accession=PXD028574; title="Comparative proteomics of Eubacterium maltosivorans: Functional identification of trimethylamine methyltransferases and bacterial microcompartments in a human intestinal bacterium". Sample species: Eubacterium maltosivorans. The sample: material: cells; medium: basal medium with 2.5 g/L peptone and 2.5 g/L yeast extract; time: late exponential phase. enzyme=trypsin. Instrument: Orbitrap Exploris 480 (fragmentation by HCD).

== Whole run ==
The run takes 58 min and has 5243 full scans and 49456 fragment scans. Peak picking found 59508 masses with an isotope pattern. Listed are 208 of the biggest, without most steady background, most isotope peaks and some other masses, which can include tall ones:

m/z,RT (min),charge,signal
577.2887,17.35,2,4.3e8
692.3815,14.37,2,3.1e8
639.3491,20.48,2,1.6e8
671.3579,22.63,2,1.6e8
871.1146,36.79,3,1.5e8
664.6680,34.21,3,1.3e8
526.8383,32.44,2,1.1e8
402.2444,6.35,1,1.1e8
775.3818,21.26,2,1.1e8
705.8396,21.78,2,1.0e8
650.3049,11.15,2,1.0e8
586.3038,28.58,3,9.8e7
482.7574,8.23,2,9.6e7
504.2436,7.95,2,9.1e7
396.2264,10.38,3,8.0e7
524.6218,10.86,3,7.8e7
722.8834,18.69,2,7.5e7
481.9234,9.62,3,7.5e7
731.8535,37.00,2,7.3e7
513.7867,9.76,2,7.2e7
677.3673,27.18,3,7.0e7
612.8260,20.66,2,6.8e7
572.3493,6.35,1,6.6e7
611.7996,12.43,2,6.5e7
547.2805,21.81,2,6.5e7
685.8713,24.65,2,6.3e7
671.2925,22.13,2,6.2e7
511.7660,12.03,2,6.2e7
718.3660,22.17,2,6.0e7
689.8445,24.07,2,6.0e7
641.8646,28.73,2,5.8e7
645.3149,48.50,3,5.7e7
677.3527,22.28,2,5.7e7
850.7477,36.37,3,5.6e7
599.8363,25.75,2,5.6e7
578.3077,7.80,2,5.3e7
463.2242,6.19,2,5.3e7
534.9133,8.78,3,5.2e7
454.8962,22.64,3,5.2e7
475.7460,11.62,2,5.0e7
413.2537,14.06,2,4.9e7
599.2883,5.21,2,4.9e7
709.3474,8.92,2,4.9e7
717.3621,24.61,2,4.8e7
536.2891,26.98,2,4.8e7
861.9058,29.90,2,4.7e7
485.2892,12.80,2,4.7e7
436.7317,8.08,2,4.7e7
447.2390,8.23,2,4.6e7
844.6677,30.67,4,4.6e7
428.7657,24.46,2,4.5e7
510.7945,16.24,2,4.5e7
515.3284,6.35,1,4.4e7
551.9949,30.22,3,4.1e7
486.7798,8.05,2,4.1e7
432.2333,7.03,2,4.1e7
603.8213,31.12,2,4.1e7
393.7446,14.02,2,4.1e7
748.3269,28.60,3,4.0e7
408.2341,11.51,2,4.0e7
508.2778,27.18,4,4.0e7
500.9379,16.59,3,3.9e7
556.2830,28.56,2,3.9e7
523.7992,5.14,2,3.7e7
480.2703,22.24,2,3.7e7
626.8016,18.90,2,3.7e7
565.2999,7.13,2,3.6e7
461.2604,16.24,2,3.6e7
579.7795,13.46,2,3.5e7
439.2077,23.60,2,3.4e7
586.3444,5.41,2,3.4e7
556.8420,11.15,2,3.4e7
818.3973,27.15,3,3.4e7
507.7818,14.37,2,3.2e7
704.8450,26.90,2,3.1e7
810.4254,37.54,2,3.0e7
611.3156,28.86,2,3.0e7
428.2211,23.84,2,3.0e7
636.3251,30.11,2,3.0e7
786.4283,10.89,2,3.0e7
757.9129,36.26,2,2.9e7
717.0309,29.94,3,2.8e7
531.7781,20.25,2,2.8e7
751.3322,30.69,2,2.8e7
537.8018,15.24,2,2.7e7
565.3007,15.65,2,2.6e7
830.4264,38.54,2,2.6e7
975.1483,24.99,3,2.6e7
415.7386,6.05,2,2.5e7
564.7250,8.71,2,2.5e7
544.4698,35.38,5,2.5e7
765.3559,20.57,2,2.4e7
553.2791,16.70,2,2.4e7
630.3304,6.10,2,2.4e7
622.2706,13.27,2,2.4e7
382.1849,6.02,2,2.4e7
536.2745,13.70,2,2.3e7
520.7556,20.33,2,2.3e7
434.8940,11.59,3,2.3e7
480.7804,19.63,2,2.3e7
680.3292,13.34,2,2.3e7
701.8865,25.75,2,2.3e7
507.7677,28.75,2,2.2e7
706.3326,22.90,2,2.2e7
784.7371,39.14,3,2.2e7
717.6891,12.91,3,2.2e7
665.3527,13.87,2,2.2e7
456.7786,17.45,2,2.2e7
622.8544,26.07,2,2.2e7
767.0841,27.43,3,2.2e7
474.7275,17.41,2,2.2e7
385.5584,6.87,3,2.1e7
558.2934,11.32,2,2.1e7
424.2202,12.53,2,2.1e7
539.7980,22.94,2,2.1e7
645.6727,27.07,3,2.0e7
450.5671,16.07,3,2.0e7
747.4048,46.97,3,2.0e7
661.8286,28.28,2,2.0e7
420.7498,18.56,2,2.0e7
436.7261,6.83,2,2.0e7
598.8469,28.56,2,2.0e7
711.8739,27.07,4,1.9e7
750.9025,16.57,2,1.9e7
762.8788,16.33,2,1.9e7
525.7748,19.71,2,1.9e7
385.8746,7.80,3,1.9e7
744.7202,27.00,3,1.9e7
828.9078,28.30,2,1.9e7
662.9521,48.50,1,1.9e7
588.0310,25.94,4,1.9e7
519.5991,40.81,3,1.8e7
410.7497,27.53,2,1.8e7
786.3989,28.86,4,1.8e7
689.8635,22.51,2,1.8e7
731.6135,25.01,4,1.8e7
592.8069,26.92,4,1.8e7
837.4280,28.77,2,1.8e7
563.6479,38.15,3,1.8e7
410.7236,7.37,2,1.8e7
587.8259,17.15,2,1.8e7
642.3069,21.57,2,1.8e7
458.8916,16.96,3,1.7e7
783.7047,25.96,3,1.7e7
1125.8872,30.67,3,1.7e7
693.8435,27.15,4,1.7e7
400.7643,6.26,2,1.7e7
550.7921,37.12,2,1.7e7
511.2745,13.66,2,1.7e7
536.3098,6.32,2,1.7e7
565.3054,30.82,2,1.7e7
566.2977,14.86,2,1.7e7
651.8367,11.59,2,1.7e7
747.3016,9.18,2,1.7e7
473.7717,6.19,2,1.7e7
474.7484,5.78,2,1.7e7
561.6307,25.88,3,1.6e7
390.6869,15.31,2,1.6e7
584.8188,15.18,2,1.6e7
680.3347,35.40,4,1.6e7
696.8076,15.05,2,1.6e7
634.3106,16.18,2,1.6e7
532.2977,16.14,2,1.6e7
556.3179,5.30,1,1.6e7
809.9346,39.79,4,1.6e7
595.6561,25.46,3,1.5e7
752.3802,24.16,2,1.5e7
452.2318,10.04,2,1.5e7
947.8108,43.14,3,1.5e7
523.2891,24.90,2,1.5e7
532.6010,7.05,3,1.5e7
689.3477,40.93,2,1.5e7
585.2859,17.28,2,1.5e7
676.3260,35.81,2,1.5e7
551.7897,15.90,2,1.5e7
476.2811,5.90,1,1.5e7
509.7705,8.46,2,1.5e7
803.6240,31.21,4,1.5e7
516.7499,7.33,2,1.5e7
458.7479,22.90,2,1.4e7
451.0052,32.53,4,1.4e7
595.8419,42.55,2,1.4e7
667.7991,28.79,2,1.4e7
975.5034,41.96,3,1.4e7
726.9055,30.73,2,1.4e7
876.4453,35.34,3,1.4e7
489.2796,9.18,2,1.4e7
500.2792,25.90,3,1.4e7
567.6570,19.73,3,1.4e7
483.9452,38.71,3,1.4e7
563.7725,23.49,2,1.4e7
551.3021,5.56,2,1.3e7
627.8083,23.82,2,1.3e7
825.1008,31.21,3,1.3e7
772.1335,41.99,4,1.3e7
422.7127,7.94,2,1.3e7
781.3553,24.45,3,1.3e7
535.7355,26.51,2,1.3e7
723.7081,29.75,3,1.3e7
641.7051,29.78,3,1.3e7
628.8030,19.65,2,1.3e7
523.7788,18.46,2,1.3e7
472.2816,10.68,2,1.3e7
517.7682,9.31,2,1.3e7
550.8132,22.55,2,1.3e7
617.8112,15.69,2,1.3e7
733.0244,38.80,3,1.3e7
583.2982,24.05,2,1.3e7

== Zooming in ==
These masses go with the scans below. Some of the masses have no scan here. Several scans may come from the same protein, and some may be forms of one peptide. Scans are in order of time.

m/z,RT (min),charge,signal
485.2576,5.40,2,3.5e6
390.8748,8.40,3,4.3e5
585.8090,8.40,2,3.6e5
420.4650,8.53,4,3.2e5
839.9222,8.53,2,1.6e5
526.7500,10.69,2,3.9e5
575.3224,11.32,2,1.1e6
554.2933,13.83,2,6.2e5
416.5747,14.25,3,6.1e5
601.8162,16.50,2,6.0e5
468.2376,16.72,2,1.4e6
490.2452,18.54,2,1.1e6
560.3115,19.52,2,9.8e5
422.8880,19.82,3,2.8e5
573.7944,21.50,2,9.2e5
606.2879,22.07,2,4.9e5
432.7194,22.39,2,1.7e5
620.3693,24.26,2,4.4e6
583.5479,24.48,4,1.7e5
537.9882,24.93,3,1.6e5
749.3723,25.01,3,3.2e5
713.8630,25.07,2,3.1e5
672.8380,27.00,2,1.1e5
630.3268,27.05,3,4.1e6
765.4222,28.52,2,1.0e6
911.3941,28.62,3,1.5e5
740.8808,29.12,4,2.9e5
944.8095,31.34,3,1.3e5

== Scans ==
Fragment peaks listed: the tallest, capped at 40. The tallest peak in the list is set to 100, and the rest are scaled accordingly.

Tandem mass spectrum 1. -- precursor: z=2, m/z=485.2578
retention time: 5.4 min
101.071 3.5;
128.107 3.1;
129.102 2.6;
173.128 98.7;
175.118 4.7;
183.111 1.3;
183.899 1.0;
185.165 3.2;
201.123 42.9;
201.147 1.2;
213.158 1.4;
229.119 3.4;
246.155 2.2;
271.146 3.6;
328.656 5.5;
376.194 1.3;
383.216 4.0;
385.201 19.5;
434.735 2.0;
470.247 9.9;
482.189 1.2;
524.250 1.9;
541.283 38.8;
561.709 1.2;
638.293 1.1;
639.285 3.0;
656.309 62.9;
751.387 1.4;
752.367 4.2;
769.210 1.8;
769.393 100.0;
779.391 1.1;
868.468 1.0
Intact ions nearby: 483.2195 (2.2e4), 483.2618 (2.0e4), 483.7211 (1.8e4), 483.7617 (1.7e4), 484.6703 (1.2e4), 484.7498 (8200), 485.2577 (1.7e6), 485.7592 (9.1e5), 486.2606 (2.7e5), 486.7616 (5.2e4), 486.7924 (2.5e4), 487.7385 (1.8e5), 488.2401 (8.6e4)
Ions assigned:
175.118,y1 +R
246.155,y2 +A
383.216,y3 +H
470.247,y4 +S
541.283,y5 +A
271.146,y5++
656.309,y6 +D
328.656,y6++
769.393,y7 +I
385.201,y7++
868.468,y8 +V
434.735,y8++
201.123,b2 +TV
524.250,y5-NH3
638.293,y6-H2O
639.285,y6-NH3
751.387,y7-H2O
752.367,y7-NH3
376.194,y7-H2O++
183.111,b2-H2O
173.128,a2
185.165,internal VI-CO
213.158,internal VI
229.119,internal ID
Leading candidate: TVIDASHAR
Conf.: confident, 99%
From: Phosphoenolpyruvate-protein phosphotransferase (ptsP, A0A4P9CE02)

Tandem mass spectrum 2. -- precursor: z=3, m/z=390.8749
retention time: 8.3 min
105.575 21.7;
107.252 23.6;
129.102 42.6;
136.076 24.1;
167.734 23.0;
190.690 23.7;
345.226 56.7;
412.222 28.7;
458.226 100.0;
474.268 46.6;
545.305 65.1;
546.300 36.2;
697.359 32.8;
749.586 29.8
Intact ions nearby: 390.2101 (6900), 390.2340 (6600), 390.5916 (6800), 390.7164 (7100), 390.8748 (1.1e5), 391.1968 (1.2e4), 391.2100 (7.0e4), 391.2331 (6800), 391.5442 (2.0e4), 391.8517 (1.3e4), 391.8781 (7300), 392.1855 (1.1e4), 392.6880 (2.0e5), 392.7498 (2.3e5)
Ions assigned:
345.226,y3 +VAR
474.268,y4 +E
545.305,y5 +A
458.226,b4
697.359,b7 +PAA
Leading candidate: KVDDPAAEVAR
Conf.: fairly confident, 90%
From: Phosphoenolpyruvate-protein phosphotransferase (ptsP, A0A4P9CE02)

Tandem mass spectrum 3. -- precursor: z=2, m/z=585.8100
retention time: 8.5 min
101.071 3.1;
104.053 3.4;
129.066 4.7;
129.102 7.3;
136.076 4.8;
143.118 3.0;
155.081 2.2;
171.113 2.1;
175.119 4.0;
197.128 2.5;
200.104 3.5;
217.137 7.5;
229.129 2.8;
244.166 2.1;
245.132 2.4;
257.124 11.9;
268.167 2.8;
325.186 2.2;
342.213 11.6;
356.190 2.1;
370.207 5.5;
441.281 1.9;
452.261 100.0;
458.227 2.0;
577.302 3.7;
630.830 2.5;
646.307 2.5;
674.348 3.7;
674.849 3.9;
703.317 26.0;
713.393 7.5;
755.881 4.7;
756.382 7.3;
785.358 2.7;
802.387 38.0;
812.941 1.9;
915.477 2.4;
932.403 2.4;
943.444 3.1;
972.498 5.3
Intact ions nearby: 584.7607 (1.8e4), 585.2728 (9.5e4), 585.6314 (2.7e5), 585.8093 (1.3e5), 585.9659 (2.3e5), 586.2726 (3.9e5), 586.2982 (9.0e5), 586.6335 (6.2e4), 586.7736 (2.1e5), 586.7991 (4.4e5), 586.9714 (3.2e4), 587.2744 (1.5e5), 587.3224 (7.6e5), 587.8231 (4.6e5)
Ions assigned:
175.119,y1 +R
713.393,y7
943.444,y9 +DD
458.227,b4
229.129,y2-NH3
325.186,b3-H2O
577.302,precursor-NH3++
Leading candidate: KVDDPAAEVAR
Conf.: fairly confident, 90%
From: Phosphoenolpyruvate-protein phosphotransferase (ptsP, A0A4P9CE02)

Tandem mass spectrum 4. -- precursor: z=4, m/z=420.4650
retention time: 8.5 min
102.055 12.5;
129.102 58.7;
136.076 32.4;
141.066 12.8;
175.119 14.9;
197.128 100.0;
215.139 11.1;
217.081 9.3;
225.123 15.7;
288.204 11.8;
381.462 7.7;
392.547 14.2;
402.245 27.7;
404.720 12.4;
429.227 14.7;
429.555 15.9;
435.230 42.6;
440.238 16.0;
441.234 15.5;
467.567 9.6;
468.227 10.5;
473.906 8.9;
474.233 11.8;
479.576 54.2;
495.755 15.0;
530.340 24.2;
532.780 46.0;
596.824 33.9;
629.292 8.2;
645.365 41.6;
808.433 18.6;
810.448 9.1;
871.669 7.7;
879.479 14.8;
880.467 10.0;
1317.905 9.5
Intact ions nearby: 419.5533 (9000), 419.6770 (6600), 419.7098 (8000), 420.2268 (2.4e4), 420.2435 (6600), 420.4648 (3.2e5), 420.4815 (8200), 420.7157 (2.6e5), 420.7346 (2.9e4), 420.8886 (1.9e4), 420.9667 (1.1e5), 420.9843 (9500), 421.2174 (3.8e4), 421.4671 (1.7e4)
Ions assigned:
175.119,y1 +R
288.204,y2 +I
402.245,y3 +N
530.340,y4 +K
645.365,y5 +D
808.433,y6 +Y
404.720,y6++
879.479,y7 +A
440.238,y7++
532.780,y9++ +GQ
596.824,y10++ +K
441.234,y11+++ +E
479.576,y12+++ +D
495.755,y8-NH3++
225.123,b2-H2O
102.055,a1
215.139,a2
136.076,Y immonium
Leading candidate: ELDEKGQAYDKNIR
Conf.: confident, 99%
From: Phosphoenolpyruvate-protein phosphotransferase (ptsP, A0A4P9CE02)

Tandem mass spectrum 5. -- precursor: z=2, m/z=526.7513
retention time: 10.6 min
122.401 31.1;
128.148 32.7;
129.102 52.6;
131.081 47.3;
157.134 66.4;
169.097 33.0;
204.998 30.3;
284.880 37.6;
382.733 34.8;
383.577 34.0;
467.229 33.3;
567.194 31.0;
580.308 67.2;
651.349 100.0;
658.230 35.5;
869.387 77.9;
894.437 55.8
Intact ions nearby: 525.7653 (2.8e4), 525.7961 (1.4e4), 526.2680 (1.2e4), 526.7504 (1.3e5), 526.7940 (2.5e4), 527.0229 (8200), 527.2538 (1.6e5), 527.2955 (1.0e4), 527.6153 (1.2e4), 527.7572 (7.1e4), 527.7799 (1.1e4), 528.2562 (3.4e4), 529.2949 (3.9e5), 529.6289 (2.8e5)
Ions assigned:
467.229,y3 +YER
580.308,y4 +L
651.349,y5 +A
894.437,y7 +DQ
131.081,a2
Leading candidate: SADQALYER
Conf.: fairly confident, 85%
From: GGDEF domain-containing protein (CPZ25_002660, A0A4P9C6N9)

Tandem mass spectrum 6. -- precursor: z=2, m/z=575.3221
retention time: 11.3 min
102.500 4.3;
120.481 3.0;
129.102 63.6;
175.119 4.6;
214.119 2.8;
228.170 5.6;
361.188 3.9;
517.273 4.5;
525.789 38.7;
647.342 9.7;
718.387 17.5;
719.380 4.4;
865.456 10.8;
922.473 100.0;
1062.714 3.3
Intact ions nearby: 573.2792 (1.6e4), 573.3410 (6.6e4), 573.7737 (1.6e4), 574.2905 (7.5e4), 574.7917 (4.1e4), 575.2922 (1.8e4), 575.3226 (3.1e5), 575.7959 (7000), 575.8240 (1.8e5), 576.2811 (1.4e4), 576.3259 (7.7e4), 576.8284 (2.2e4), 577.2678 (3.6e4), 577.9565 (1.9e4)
Ions assigned:
175.119,y1 +R
647.342,y6
865.456,y8 +FA
922.473,y9 +G
525.789,y10++ +K
228.170,b2 +VK
718.387,b7
517.273,y10-NH3++
Leading candidate: VKGFATNIGSR
Conf.: confident, 99%
From: Phosphoenolpyruvate-protein phosphotransferase (ptsP, A0A4P9CE02)

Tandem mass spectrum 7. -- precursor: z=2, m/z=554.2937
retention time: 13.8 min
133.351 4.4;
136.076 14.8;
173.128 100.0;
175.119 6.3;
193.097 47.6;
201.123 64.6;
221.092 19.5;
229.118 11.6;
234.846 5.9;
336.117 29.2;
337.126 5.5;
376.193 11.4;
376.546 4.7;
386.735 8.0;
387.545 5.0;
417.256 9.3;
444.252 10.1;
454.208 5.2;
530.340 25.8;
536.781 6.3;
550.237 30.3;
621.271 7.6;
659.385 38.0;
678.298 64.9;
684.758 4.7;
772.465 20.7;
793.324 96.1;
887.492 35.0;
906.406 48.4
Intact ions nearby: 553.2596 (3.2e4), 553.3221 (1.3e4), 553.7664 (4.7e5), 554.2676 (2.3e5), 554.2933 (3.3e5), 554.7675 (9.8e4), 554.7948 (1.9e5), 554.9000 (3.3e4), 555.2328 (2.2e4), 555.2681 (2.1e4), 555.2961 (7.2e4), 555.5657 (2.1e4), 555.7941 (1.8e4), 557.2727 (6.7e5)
Ions assigned:
417.256,y3 +NRK
530.340,y4 +L
659.385,y5 +E
772.465,y6 +L
386.735,y6++
887.492,y7 +D
444.252,y7++
221.092,b2 +GY
336.117,b3 +D
193.097,a2
136.076,Y immonium
Leading candidate: GYDLELNRK
Conf.: confident, 99%
From: Imidazole glycerol phosphate synthase subunit HisF (hisF, A0A4P9C999)

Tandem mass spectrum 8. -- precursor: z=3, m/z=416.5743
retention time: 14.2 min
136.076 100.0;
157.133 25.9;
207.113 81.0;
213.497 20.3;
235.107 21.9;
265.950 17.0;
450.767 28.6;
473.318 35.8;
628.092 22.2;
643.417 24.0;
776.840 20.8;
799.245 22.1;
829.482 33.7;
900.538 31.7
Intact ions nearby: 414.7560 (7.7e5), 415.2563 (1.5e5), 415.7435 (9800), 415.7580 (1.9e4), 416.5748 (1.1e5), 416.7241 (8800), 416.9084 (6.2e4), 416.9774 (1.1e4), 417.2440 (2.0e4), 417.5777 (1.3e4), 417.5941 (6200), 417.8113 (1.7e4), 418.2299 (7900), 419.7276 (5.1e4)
Ions assigned:
473.318,y4
643.417,y6 +GI
829.482,y8 +GE
900.538,y9 +A
450.767,y9++
235.107,b2 +AY
207.113,a2
136.076,Y immonium
Leading candidate: AYLAGEGIAVRK
Conf.: fairly confident, 90%
From: Imidazole glycerol phosphate synthase subunit HisF (hisF, A0A4P9C999)

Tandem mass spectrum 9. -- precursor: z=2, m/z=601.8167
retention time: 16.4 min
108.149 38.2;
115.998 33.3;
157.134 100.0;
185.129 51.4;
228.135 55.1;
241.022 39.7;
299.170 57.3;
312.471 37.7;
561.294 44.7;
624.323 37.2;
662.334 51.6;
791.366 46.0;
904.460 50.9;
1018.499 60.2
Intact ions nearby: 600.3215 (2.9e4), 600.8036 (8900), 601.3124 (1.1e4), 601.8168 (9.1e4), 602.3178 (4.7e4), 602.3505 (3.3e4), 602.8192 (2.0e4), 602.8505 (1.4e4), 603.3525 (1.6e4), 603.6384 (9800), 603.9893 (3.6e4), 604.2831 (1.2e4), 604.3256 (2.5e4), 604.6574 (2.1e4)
Ions assigned:
561.294,y5
662.334,y6 +T
791.366,y7 +E
904.460,y8 +L
1018.499,y9 +N
185.129,b2 +AL
299.170,b3 +N
624.323,b6-H2O
157.134,a2
228.135,internal LN
Leading candidate: ALNLETGEEVK
Conf.: confident, 99%
From: Phosphoenolpyruvate-protein phosphotransferase (ptsP, A0A4P9CE02)

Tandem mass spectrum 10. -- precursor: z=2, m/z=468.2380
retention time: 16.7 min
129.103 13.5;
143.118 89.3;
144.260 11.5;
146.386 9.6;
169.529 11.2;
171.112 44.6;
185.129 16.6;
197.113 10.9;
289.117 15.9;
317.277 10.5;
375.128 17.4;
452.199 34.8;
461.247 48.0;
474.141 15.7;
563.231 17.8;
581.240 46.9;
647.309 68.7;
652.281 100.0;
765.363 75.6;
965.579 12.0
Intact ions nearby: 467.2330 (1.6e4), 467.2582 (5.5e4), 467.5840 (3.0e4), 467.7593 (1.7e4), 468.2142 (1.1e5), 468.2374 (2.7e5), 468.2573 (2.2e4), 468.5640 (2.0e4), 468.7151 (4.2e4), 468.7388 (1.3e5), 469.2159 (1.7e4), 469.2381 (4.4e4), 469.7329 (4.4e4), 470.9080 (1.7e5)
Ions assigned:
452.199,y3 +C(pam)MK
581.240,y4 +E
652.281,y5 +A
765.363,y6 +L
171.112,b2 +GI
129.103,y1-H2O
563.231,y4-H2O
143.118,a2
185.129,internal LA
Leading candidate: GILAEC(pam)MK
Conf.: leaning, 75%
From: Phosphoenolpyruvate-protein phosphotransferase (ptsP, A0A4P9CE02), if the peptide is right

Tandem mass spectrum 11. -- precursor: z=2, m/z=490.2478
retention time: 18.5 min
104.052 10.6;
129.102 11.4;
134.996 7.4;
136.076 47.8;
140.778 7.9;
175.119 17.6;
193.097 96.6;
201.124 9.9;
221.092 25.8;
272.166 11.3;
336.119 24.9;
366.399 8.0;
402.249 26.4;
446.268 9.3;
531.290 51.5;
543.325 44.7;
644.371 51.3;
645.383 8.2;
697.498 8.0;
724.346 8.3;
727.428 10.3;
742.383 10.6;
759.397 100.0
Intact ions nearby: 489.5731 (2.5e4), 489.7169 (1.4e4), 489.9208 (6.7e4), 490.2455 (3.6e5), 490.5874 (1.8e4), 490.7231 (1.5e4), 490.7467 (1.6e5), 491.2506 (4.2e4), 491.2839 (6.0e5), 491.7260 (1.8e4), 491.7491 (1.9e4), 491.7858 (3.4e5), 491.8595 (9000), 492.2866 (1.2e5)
Against scan 7, this peptide measures about 128.09 Da lighter. Shared peaks include that scan's b2 and b3. Shifted by that mass: scan 7's y4 to 402.249 (y3 here), y5 to 531.290 (y4 here), y6 to 644.371 (y5 here), y7 to 759.397 (y6 here).
Ions assigned:
175.119,y1 +R
402.249,y3 +LN
531.290,y4 +E
644.371,y5 +L
759.397,y6 +D
221.092,b2 +GY
336.119,b3 +D
193.097,a2
136.076,Y immonium
Leading candidate: GYDLELNR
Conf.: confident, 99%
From: Imidazole glycerol phosphate synthase subunit HisF (hisF, A0A4P9C999)

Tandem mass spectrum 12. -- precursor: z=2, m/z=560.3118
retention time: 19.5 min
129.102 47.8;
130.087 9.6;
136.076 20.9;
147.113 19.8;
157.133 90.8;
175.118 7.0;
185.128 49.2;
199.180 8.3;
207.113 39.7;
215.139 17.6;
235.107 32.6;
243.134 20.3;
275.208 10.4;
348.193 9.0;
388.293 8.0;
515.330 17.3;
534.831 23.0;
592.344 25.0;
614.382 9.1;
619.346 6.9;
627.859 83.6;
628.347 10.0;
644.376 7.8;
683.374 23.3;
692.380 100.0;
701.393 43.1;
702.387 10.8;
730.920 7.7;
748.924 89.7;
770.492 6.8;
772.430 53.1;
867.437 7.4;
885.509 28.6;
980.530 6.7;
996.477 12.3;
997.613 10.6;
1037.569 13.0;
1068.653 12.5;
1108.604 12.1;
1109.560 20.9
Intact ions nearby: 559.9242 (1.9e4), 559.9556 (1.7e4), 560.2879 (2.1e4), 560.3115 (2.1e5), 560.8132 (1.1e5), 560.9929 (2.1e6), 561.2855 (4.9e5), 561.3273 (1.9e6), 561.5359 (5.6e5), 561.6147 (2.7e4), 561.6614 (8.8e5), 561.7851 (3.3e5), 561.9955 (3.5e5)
Against scan 8, the neutral mass is about 128.09 Da lighter. Recurring here: scan 8's b2. Shifted by that mass: that scan's y6 to 515.330 (y5 here), y8 to 701.393 (y7 here), y9 to 772.430 (y8 here).
Ions assigned:
175.118,y1 +R
515.330,y5
644.376,y6 +E
701.393,y7 +G
772.430,y8 +A
885.509,y9 +L
235.107,b2 +AY
348.193,b3 +L
207.113,a2
136.076,Y immonium
Leading candidate: AYLAGEGIAVR
Conf.: confident, 99%
From: Imidazole glycerol phosphate synthase subunit HisF (hisF, A0A4P9C999)
Probably mixed in: ALLEADANLRPELKK (3+), giving y1 147.113, b2 185.128, y2 275.208, y3 388.293, y5 614.382, y6 770.492, y8 997.613, y9 1068.653

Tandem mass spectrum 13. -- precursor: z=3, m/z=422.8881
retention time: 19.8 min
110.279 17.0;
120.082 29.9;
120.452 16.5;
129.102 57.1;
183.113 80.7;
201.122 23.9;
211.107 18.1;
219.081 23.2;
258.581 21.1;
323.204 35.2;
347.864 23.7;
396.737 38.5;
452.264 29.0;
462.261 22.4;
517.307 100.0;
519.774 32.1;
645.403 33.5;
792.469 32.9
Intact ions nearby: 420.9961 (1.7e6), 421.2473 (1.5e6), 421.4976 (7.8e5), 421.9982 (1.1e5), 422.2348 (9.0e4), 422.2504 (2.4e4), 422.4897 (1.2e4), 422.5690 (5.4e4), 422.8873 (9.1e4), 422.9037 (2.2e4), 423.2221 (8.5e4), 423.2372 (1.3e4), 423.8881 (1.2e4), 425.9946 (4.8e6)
Ions assigned:
517.307,y4
645.403,y5 +K
323.204,y5++
792.469,y6 +F
396.737,y6++
462.261,y7++ +M
519.774,y8++ +D
211.107,b2-H2O
201.122,a2
120.082,F immonium
Leading candidate: EVDMFKTQLR
Conf.: confident, 99%
From: Phosphoenolpyruvate-protein phosphotransferase (ptsP, A0A4P9CE02)

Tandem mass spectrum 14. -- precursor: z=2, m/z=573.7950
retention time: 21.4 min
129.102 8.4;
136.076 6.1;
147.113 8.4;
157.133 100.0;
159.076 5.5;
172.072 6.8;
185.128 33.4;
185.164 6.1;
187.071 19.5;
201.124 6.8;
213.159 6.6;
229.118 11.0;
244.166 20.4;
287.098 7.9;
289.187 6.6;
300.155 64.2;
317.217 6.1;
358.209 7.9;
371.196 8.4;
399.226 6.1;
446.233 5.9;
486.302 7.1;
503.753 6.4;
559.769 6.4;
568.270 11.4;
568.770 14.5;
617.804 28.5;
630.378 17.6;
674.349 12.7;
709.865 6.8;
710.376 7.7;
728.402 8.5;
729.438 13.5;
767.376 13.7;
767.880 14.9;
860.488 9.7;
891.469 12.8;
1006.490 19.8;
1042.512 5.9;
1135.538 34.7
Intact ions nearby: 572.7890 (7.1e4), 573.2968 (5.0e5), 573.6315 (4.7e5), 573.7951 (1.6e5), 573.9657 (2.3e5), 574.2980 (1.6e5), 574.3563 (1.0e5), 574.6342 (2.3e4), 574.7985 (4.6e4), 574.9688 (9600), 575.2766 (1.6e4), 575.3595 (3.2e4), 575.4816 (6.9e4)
Ions assigned:
147.113,y1 +K
317.217,y3 +GL
630.378,y6 +VVD
729.438,y7 +V
860.488,y8 +M
172.072,b2 +NG
287.098,b3 +D
129.102,y1-H2O
Leading candidate: NGDMVVVDGLK
Conf.: fairly confident, 90%
From: Phosphoenolpyruvate-protein phosphotransferase (ptsP, A0A4P9CE02)
Probably mixed in: ALDALVEDYNQKNPK (3+), giving b2 185.128, y2 244.166, b3 300.155, y3 358.209, y4 486.302, y6 728.402, y7 891.469, y8 1006.490, y9 1135.538

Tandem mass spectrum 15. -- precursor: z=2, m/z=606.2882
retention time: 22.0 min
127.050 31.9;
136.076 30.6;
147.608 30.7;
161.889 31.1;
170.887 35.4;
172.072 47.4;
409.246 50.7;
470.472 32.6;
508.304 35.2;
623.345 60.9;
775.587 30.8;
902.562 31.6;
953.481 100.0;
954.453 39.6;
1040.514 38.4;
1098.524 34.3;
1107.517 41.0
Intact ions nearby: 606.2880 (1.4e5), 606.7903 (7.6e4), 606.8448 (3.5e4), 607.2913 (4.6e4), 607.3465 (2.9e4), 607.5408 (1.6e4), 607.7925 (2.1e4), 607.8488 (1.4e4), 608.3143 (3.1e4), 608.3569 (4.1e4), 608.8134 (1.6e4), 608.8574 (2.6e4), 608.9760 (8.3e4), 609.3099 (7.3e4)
Ions assigned:
409.246,y3 +YVK
623.345,y5 +DV
953.481,y8 +GSW
1040.514,y9 +S
172.072,b2 +NG
136.076,Y immonium
Leading candidate: NGSGSWDVYVK
Conf.: confident, 99%
From: Imidazole glycerol phosphate synthase subunit HisF (hisF, A0A4P9C999)

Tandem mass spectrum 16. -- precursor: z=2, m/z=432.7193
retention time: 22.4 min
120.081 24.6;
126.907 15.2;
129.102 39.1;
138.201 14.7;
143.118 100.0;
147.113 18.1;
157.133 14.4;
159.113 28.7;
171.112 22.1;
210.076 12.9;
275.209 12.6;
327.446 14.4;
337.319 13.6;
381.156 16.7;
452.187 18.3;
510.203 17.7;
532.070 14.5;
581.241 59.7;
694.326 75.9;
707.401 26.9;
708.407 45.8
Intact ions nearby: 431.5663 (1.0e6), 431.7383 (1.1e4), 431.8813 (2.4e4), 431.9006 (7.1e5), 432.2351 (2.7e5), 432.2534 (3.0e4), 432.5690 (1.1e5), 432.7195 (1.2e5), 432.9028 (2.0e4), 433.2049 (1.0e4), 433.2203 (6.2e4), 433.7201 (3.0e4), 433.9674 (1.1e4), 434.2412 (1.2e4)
Ions assigned:
147.113,y1 +K
381.156,y3 +CM
510.203,y4 +E
581.241,y5 +A
694.326,y6 +L
171.112,b2 +GI
129.102,y1-H2O
143.118,a2
Leading candidate: GILAECMK
Conf.: confident, 99%
From: Phosphoenolpyruvate-protein phosphotransferase (ptsP, A0A4P9CE02)

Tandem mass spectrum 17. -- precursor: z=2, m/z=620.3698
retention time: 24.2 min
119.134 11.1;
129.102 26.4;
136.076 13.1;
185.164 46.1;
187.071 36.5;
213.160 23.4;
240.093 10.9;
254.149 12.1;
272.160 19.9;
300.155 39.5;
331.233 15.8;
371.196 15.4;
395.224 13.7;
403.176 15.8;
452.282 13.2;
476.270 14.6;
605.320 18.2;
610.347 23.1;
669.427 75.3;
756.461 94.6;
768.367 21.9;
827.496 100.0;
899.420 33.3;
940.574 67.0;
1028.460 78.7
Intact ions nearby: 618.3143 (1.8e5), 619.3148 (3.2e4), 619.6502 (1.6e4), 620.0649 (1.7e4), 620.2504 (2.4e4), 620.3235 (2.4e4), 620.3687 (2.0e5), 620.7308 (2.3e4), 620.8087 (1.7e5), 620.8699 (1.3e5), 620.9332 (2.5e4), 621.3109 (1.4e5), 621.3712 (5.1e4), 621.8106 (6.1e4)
Ions assigned:
331.233,y3 +IAK
669.427,y7
756.461,y8 +S
827.496,y9 +A
940.574,y10 +I
187.071,b2 +EG
300.155,b3 +I
129.102,y1-H2O
395.224,b4-H2O
272.160,a3
452.282,internal PGIAI
Leading candidate: EGIIASPGIAIAK
Conf.: confident, 99%
From: Phosphoenolpyruvate-protein phosphotransferase (ptsP, A0A4P9CE02)

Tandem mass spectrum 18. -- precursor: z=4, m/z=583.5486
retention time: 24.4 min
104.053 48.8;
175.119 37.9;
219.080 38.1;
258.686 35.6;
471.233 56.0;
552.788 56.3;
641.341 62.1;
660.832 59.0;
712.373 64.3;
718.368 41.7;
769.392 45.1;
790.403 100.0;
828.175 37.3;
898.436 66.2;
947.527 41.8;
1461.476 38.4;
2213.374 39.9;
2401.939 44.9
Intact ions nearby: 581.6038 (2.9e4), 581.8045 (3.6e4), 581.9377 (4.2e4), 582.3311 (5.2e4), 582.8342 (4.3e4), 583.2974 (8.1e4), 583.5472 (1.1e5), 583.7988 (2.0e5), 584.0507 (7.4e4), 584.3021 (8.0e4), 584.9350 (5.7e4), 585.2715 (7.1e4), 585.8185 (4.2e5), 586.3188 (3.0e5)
Ions assigned:
175.119,y1 +R
790.403,y7
552.788,y10++ +NSI
660.832,y12++ +CI
471.233,b4
641.341,b6 +LG
712.373,b7 +A
769.392,b8 +G
898.436,b9 +E
Leading candidate: RGQELGAGEICINSIDTDGVKR
Conf.: fairly confident, 90%
From: Imidazole glycerol phosphate synthase subunit HisF (hisF, A0A4P9C999)

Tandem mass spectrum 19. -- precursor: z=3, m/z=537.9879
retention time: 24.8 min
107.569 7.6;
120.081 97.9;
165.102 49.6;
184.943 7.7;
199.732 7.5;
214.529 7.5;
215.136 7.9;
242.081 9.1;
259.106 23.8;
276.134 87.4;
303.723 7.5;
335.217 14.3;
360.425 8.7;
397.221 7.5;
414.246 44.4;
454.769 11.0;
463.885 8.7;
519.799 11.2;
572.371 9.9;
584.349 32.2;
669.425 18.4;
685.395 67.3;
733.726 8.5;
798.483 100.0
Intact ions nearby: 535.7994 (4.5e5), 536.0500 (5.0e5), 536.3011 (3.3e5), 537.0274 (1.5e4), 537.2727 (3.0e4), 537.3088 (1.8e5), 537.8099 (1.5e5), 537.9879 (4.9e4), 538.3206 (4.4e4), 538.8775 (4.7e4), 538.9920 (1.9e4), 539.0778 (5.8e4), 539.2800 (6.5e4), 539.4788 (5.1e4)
Ions assigned:
572.371,y6
669.425,y7 +P
335.217,y7++
414.246,y9++ +AS
Leading candidate: MLKEGIIASPGIAIAK
Conf.: tentative, 55%
From: Phosphoenolpyruvate-protein phosphotransferase (ptsP, A0A4P9CE02), if the peptide is right

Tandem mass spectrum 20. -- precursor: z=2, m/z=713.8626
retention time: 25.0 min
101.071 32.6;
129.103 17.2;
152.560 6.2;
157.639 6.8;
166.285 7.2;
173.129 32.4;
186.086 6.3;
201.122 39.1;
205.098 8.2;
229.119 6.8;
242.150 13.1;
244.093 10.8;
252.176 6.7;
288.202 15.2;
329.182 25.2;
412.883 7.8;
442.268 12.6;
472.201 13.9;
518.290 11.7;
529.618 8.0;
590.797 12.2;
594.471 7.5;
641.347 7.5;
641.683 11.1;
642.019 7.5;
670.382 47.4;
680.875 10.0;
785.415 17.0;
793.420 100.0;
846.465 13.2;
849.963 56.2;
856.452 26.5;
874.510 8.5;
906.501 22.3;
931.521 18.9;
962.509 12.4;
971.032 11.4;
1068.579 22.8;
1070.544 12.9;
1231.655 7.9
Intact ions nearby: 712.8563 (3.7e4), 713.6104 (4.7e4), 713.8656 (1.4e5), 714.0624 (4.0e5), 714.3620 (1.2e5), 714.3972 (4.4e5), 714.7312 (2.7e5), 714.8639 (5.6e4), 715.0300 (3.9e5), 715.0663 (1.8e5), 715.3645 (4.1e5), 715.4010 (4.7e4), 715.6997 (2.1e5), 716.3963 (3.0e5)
Ions assigned:
670.382,y6
785.415,y7 +D
856.452,y8 +A
1070.544,y10 +DV
229.119,b2 +DI
472.201,b4 +QD
590.797,y11-H2O++
201.122,a2
329.182,a3
101.071,Q immonium
Leading candidate: DIQDVADPVELGR
Conf.: confident, 99%
From: Imidazole glycerol phosphate synthase subunit HisF (hisF, A0A4P9C999)
Probably mixed in: SLQILPEKYHGLKDTELR (3+), giving y2 288.202, b4 442.268, y4 518.290, y8 931.521, y9 1068.579

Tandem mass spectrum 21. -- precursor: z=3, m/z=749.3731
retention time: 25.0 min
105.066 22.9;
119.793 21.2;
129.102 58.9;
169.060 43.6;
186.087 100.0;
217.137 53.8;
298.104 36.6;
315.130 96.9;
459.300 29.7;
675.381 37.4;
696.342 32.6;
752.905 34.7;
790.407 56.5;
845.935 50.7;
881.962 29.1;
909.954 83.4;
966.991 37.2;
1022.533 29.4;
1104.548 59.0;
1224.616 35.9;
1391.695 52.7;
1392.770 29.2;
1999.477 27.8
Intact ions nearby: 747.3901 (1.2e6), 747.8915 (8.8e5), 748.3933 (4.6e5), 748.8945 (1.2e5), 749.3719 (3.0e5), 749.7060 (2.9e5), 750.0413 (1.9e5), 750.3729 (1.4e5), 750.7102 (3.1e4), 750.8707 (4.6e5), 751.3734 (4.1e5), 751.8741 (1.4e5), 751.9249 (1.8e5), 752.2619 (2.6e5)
Ions assigned:
459.300,y4
675.381,y6 +TD
790.407,y7 +D
1104.548,y10 +NSI
1391.695,y12 +C(pam)I
696.342,y12++
752.905,y13++ +I
845.935,y15++ +GE
909.954,y17++ +GA
186.087,b2 +GQ
315.130,b3 +E
169.060,b2-NH3
298.104,b3-NH3
Leading candidate: GQELGAGEIC(pam)INSIDTDGVKR
Conf.: leaning, 75%
From: Imidazole glycerol phosphate synthase subunit HisF (hisF, A0A4P9C999), if the peptide is right

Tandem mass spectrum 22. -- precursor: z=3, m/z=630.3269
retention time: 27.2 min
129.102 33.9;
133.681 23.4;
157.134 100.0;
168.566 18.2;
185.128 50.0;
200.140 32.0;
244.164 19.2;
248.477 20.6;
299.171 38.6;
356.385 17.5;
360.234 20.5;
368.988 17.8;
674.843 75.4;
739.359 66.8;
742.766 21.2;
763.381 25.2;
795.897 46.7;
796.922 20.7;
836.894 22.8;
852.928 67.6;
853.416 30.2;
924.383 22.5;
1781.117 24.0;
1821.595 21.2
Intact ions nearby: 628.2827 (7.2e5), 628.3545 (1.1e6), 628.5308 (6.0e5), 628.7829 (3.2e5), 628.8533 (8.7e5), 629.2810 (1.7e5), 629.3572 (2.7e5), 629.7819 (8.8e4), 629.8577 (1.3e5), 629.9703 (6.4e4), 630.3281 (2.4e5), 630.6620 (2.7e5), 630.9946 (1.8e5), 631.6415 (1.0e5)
Ions assigned:
674.843,y12++
739.359,y13++ +E
852.928,y15++ +NL
185.128,b2 +AL
299.171,b3 +N
129.102,y1-H2O
200.140,y2-H2O
763.381,b14-H2O++
157.134,a2
Leading candidate: ALNLETGEEVKEMVQAK
Conf.: fairly confident, 90%
From: Phosphoenolpyruvate-protein phosphotransferase (ptsP, A0A4P9CE02)

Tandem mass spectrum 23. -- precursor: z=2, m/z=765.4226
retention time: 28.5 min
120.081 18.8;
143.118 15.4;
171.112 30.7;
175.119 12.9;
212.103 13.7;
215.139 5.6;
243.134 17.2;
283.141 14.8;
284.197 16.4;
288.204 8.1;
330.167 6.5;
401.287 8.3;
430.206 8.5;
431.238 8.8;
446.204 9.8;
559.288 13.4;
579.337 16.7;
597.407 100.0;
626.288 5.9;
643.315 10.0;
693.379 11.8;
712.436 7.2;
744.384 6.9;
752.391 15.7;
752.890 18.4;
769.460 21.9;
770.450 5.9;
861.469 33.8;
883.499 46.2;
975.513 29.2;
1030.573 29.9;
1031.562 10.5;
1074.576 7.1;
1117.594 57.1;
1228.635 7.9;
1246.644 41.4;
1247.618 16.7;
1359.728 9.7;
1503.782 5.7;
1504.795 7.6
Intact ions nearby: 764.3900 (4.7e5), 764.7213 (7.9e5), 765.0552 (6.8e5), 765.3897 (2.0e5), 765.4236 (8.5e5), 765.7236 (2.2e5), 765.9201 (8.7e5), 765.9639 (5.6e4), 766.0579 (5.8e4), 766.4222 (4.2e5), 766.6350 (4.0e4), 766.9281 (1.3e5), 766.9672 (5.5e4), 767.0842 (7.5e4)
Ions assigned:
175.119,y1 +R
288.204,y2 +I
401.287,y3 +I
597.407,y5 +PV
712.436,y6 +D
769.460,y7 +G
883.499,y8 +N
1030.573,y9 +F
1117.594,y10 +S
1246.644,y11 +E
1359.728,y12 +I
171.112,b2 +AV
284.197,b3 +I
1228.635,y11-H2O
143.118,a2
215.139,internal IE-CO
243.134,internal IE
330.167,internal IES
120.081,F immonium
Leading candidate: AVIESFNGDPVIIR
Conf.: confident, 99%
From: Phosphoenolpyruvate-protein phosphotransferase (ptsP, A0A4P9CE02)
Probably mixed in: ETPNSFIPGQFVNPANPAVHR (3+), giving y5 579.337, y6 693.379, y8 861.469, y9 975.513, y10 1074.576, y14 1503.782

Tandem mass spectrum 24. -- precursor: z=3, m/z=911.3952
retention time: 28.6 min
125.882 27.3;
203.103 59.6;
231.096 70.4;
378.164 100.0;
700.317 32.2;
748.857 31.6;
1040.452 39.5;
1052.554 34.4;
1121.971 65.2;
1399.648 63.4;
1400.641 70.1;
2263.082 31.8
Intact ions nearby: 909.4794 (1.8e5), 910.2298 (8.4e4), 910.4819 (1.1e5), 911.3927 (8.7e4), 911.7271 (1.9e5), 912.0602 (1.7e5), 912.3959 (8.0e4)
Ions assigned:
1399.648,y11
700.317,y11++
231.096,b2 +TE
378.164,b3 +F
203.103,a2
1400.641,y11 iso1
Leading candidate: TEFLYMNSDTMPDEEKQYEAYK
Conf.: tentative, 60%
From: Phosphoenolpyruvate-protein phosphotransferase (ptsP, A0A4P9CE02), if the peptide is right

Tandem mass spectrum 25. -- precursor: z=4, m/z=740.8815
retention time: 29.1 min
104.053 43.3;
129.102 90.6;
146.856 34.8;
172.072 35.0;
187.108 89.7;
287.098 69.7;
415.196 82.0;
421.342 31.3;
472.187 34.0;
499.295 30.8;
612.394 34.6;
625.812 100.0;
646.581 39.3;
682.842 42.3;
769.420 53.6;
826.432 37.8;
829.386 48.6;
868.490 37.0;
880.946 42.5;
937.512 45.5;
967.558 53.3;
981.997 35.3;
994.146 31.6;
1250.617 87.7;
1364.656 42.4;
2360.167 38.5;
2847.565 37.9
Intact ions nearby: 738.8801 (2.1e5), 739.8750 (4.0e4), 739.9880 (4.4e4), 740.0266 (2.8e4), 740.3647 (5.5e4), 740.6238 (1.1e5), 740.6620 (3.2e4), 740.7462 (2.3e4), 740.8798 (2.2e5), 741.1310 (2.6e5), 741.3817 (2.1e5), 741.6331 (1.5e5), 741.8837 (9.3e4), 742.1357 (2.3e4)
Ions assigned:
937.512,y8
1250.617,y11 +PTD
625.812,y11++
1364.656,y12 +N
682.842,y12++
172.072,b2 +NG
287.098,b3 +D
129.102,y1-H2O
104.053,M immonium
Leading candidate: NGDMVVVDGLKGQAVINPTDDELAAYKK
Conf.: tentative, 60%
From: Phosphoenolpyruvate-protein phosphotransferase (ptsP, A0A4P9CE02), if the peptide is right

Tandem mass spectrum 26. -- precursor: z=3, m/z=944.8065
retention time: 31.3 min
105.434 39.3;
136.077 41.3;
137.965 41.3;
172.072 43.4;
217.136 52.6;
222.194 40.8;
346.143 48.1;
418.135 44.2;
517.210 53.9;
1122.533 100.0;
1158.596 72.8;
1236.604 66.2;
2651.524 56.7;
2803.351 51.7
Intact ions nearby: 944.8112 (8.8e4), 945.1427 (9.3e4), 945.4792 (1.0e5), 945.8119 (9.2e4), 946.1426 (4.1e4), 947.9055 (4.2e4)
Ions assigned:
1122.533,y10
1158.596,y22++
172.072,b2 +NG
418.135,b4 +DM
517.210,b5 +V
346.143,internal DMV
136.077,Y immonium
Leading candidate: NGDMVVVDGLKGQAVINPTDDELAAYK
Conf.: tentative, 60%
From: Phosphoenolpyruvate-protein phosphotransferase (ptsP, A0A4P9CE02), if the peptide is right

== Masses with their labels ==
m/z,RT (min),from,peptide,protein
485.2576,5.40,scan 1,TVIDASHAR,ptsP
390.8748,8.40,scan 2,KVDDPAAEVAR,ptsP
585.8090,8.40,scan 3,KVDDPAAEVAR,ptsP
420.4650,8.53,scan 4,ELDEKGQAYDKNIR,ptsP
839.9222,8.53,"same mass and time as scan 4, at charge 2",ELDEKGQAYDKNIR,ptsP
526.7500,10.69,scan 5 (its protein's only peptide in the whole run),SADQALYER,GGDEF domain-containing protein (A0A4P9C6N9) (rests on one peptide)
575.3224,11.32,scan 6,VKGFATNIGSR,ptsP
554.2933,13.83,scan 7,GYDLELNRK,hisF
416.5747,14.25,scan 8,AYLAGEGIAVRK,hisF
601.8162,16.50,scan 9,ALNLETGEEVK,ptsP
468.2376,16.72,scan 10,GILAEC(pam)MK (uncertain),"ptsP, if the peptide is right"
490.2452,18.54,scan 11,GYDLELNR,hisF
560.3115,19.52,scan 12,AYLAGEGIAVR,hisF
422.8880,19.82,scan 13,EVDMFKTQLR,ptsP
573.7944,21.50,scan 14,NGDMVVVDGLK,ptsP
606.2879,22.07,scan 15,NGSGSWDVYVK,hisF
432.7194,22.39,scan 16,GILAECMK,ptsP
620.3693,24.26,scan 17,EGIIASPGIAIAK,ptsP
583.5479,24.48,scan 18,RGQELGAGEICINSIDTDGVKR,hisF
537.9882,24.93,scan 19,MLKEGIIASPGIAIAK (uncertain),"ptsP, if the peptide is right"
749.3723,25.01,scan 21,GQELGAGEIC(pam)INSIDTDGVKR (uncertain),"hisF, if the peptide is right"
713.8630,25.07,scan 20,DIQDVADPVELGR,hisF
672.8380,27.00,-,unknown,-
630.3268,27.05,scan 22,ALNLETGEEVKEMVQAK,ptsP
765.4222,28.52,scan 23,AVIESFNGDPVIIR,ptsP
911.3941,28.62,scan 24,TEFLYMNSDTMPDEEKQYEAYK (uncertain),"ptsP, if the peptide is right"
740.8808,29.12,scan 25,NGDMVVVDGLKGQAVINPTDDELAAYKK (uncertain),"ptsP, if the peptide is right"
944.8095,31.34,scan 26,NGDMVVVDGLKGQAVINPTDDELAAYK (uncertain),"ptsP, if the peptide is right"

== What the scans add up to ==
- Scans 1, 2, 3, 4, 6, 9, 13, 14, 16, 17, 22 and 23: 11 peptides of Phosphoenolpyruvate-protein phosphotransferase (ptsP, A0A4P9CE02). These scans cover residues 4-16, 31-41, 175-185, 213-223, 318-331, 365-374, 403-424, 486-494 and 552-568 of its 577 residues. Scans 10, 19, 24, 25 and 26 may belong here too.
- Scans 7, 8, 11, 12, 15, 18 and 20: 7 peptides of Imidazole glycerol phosphate synthase subunit HisF (hisF, A0A4P9C999). These scans cover residues 25-37, 134-144, 160-190 and 240-251 of its 251 residues. Scan 21 may belong here too.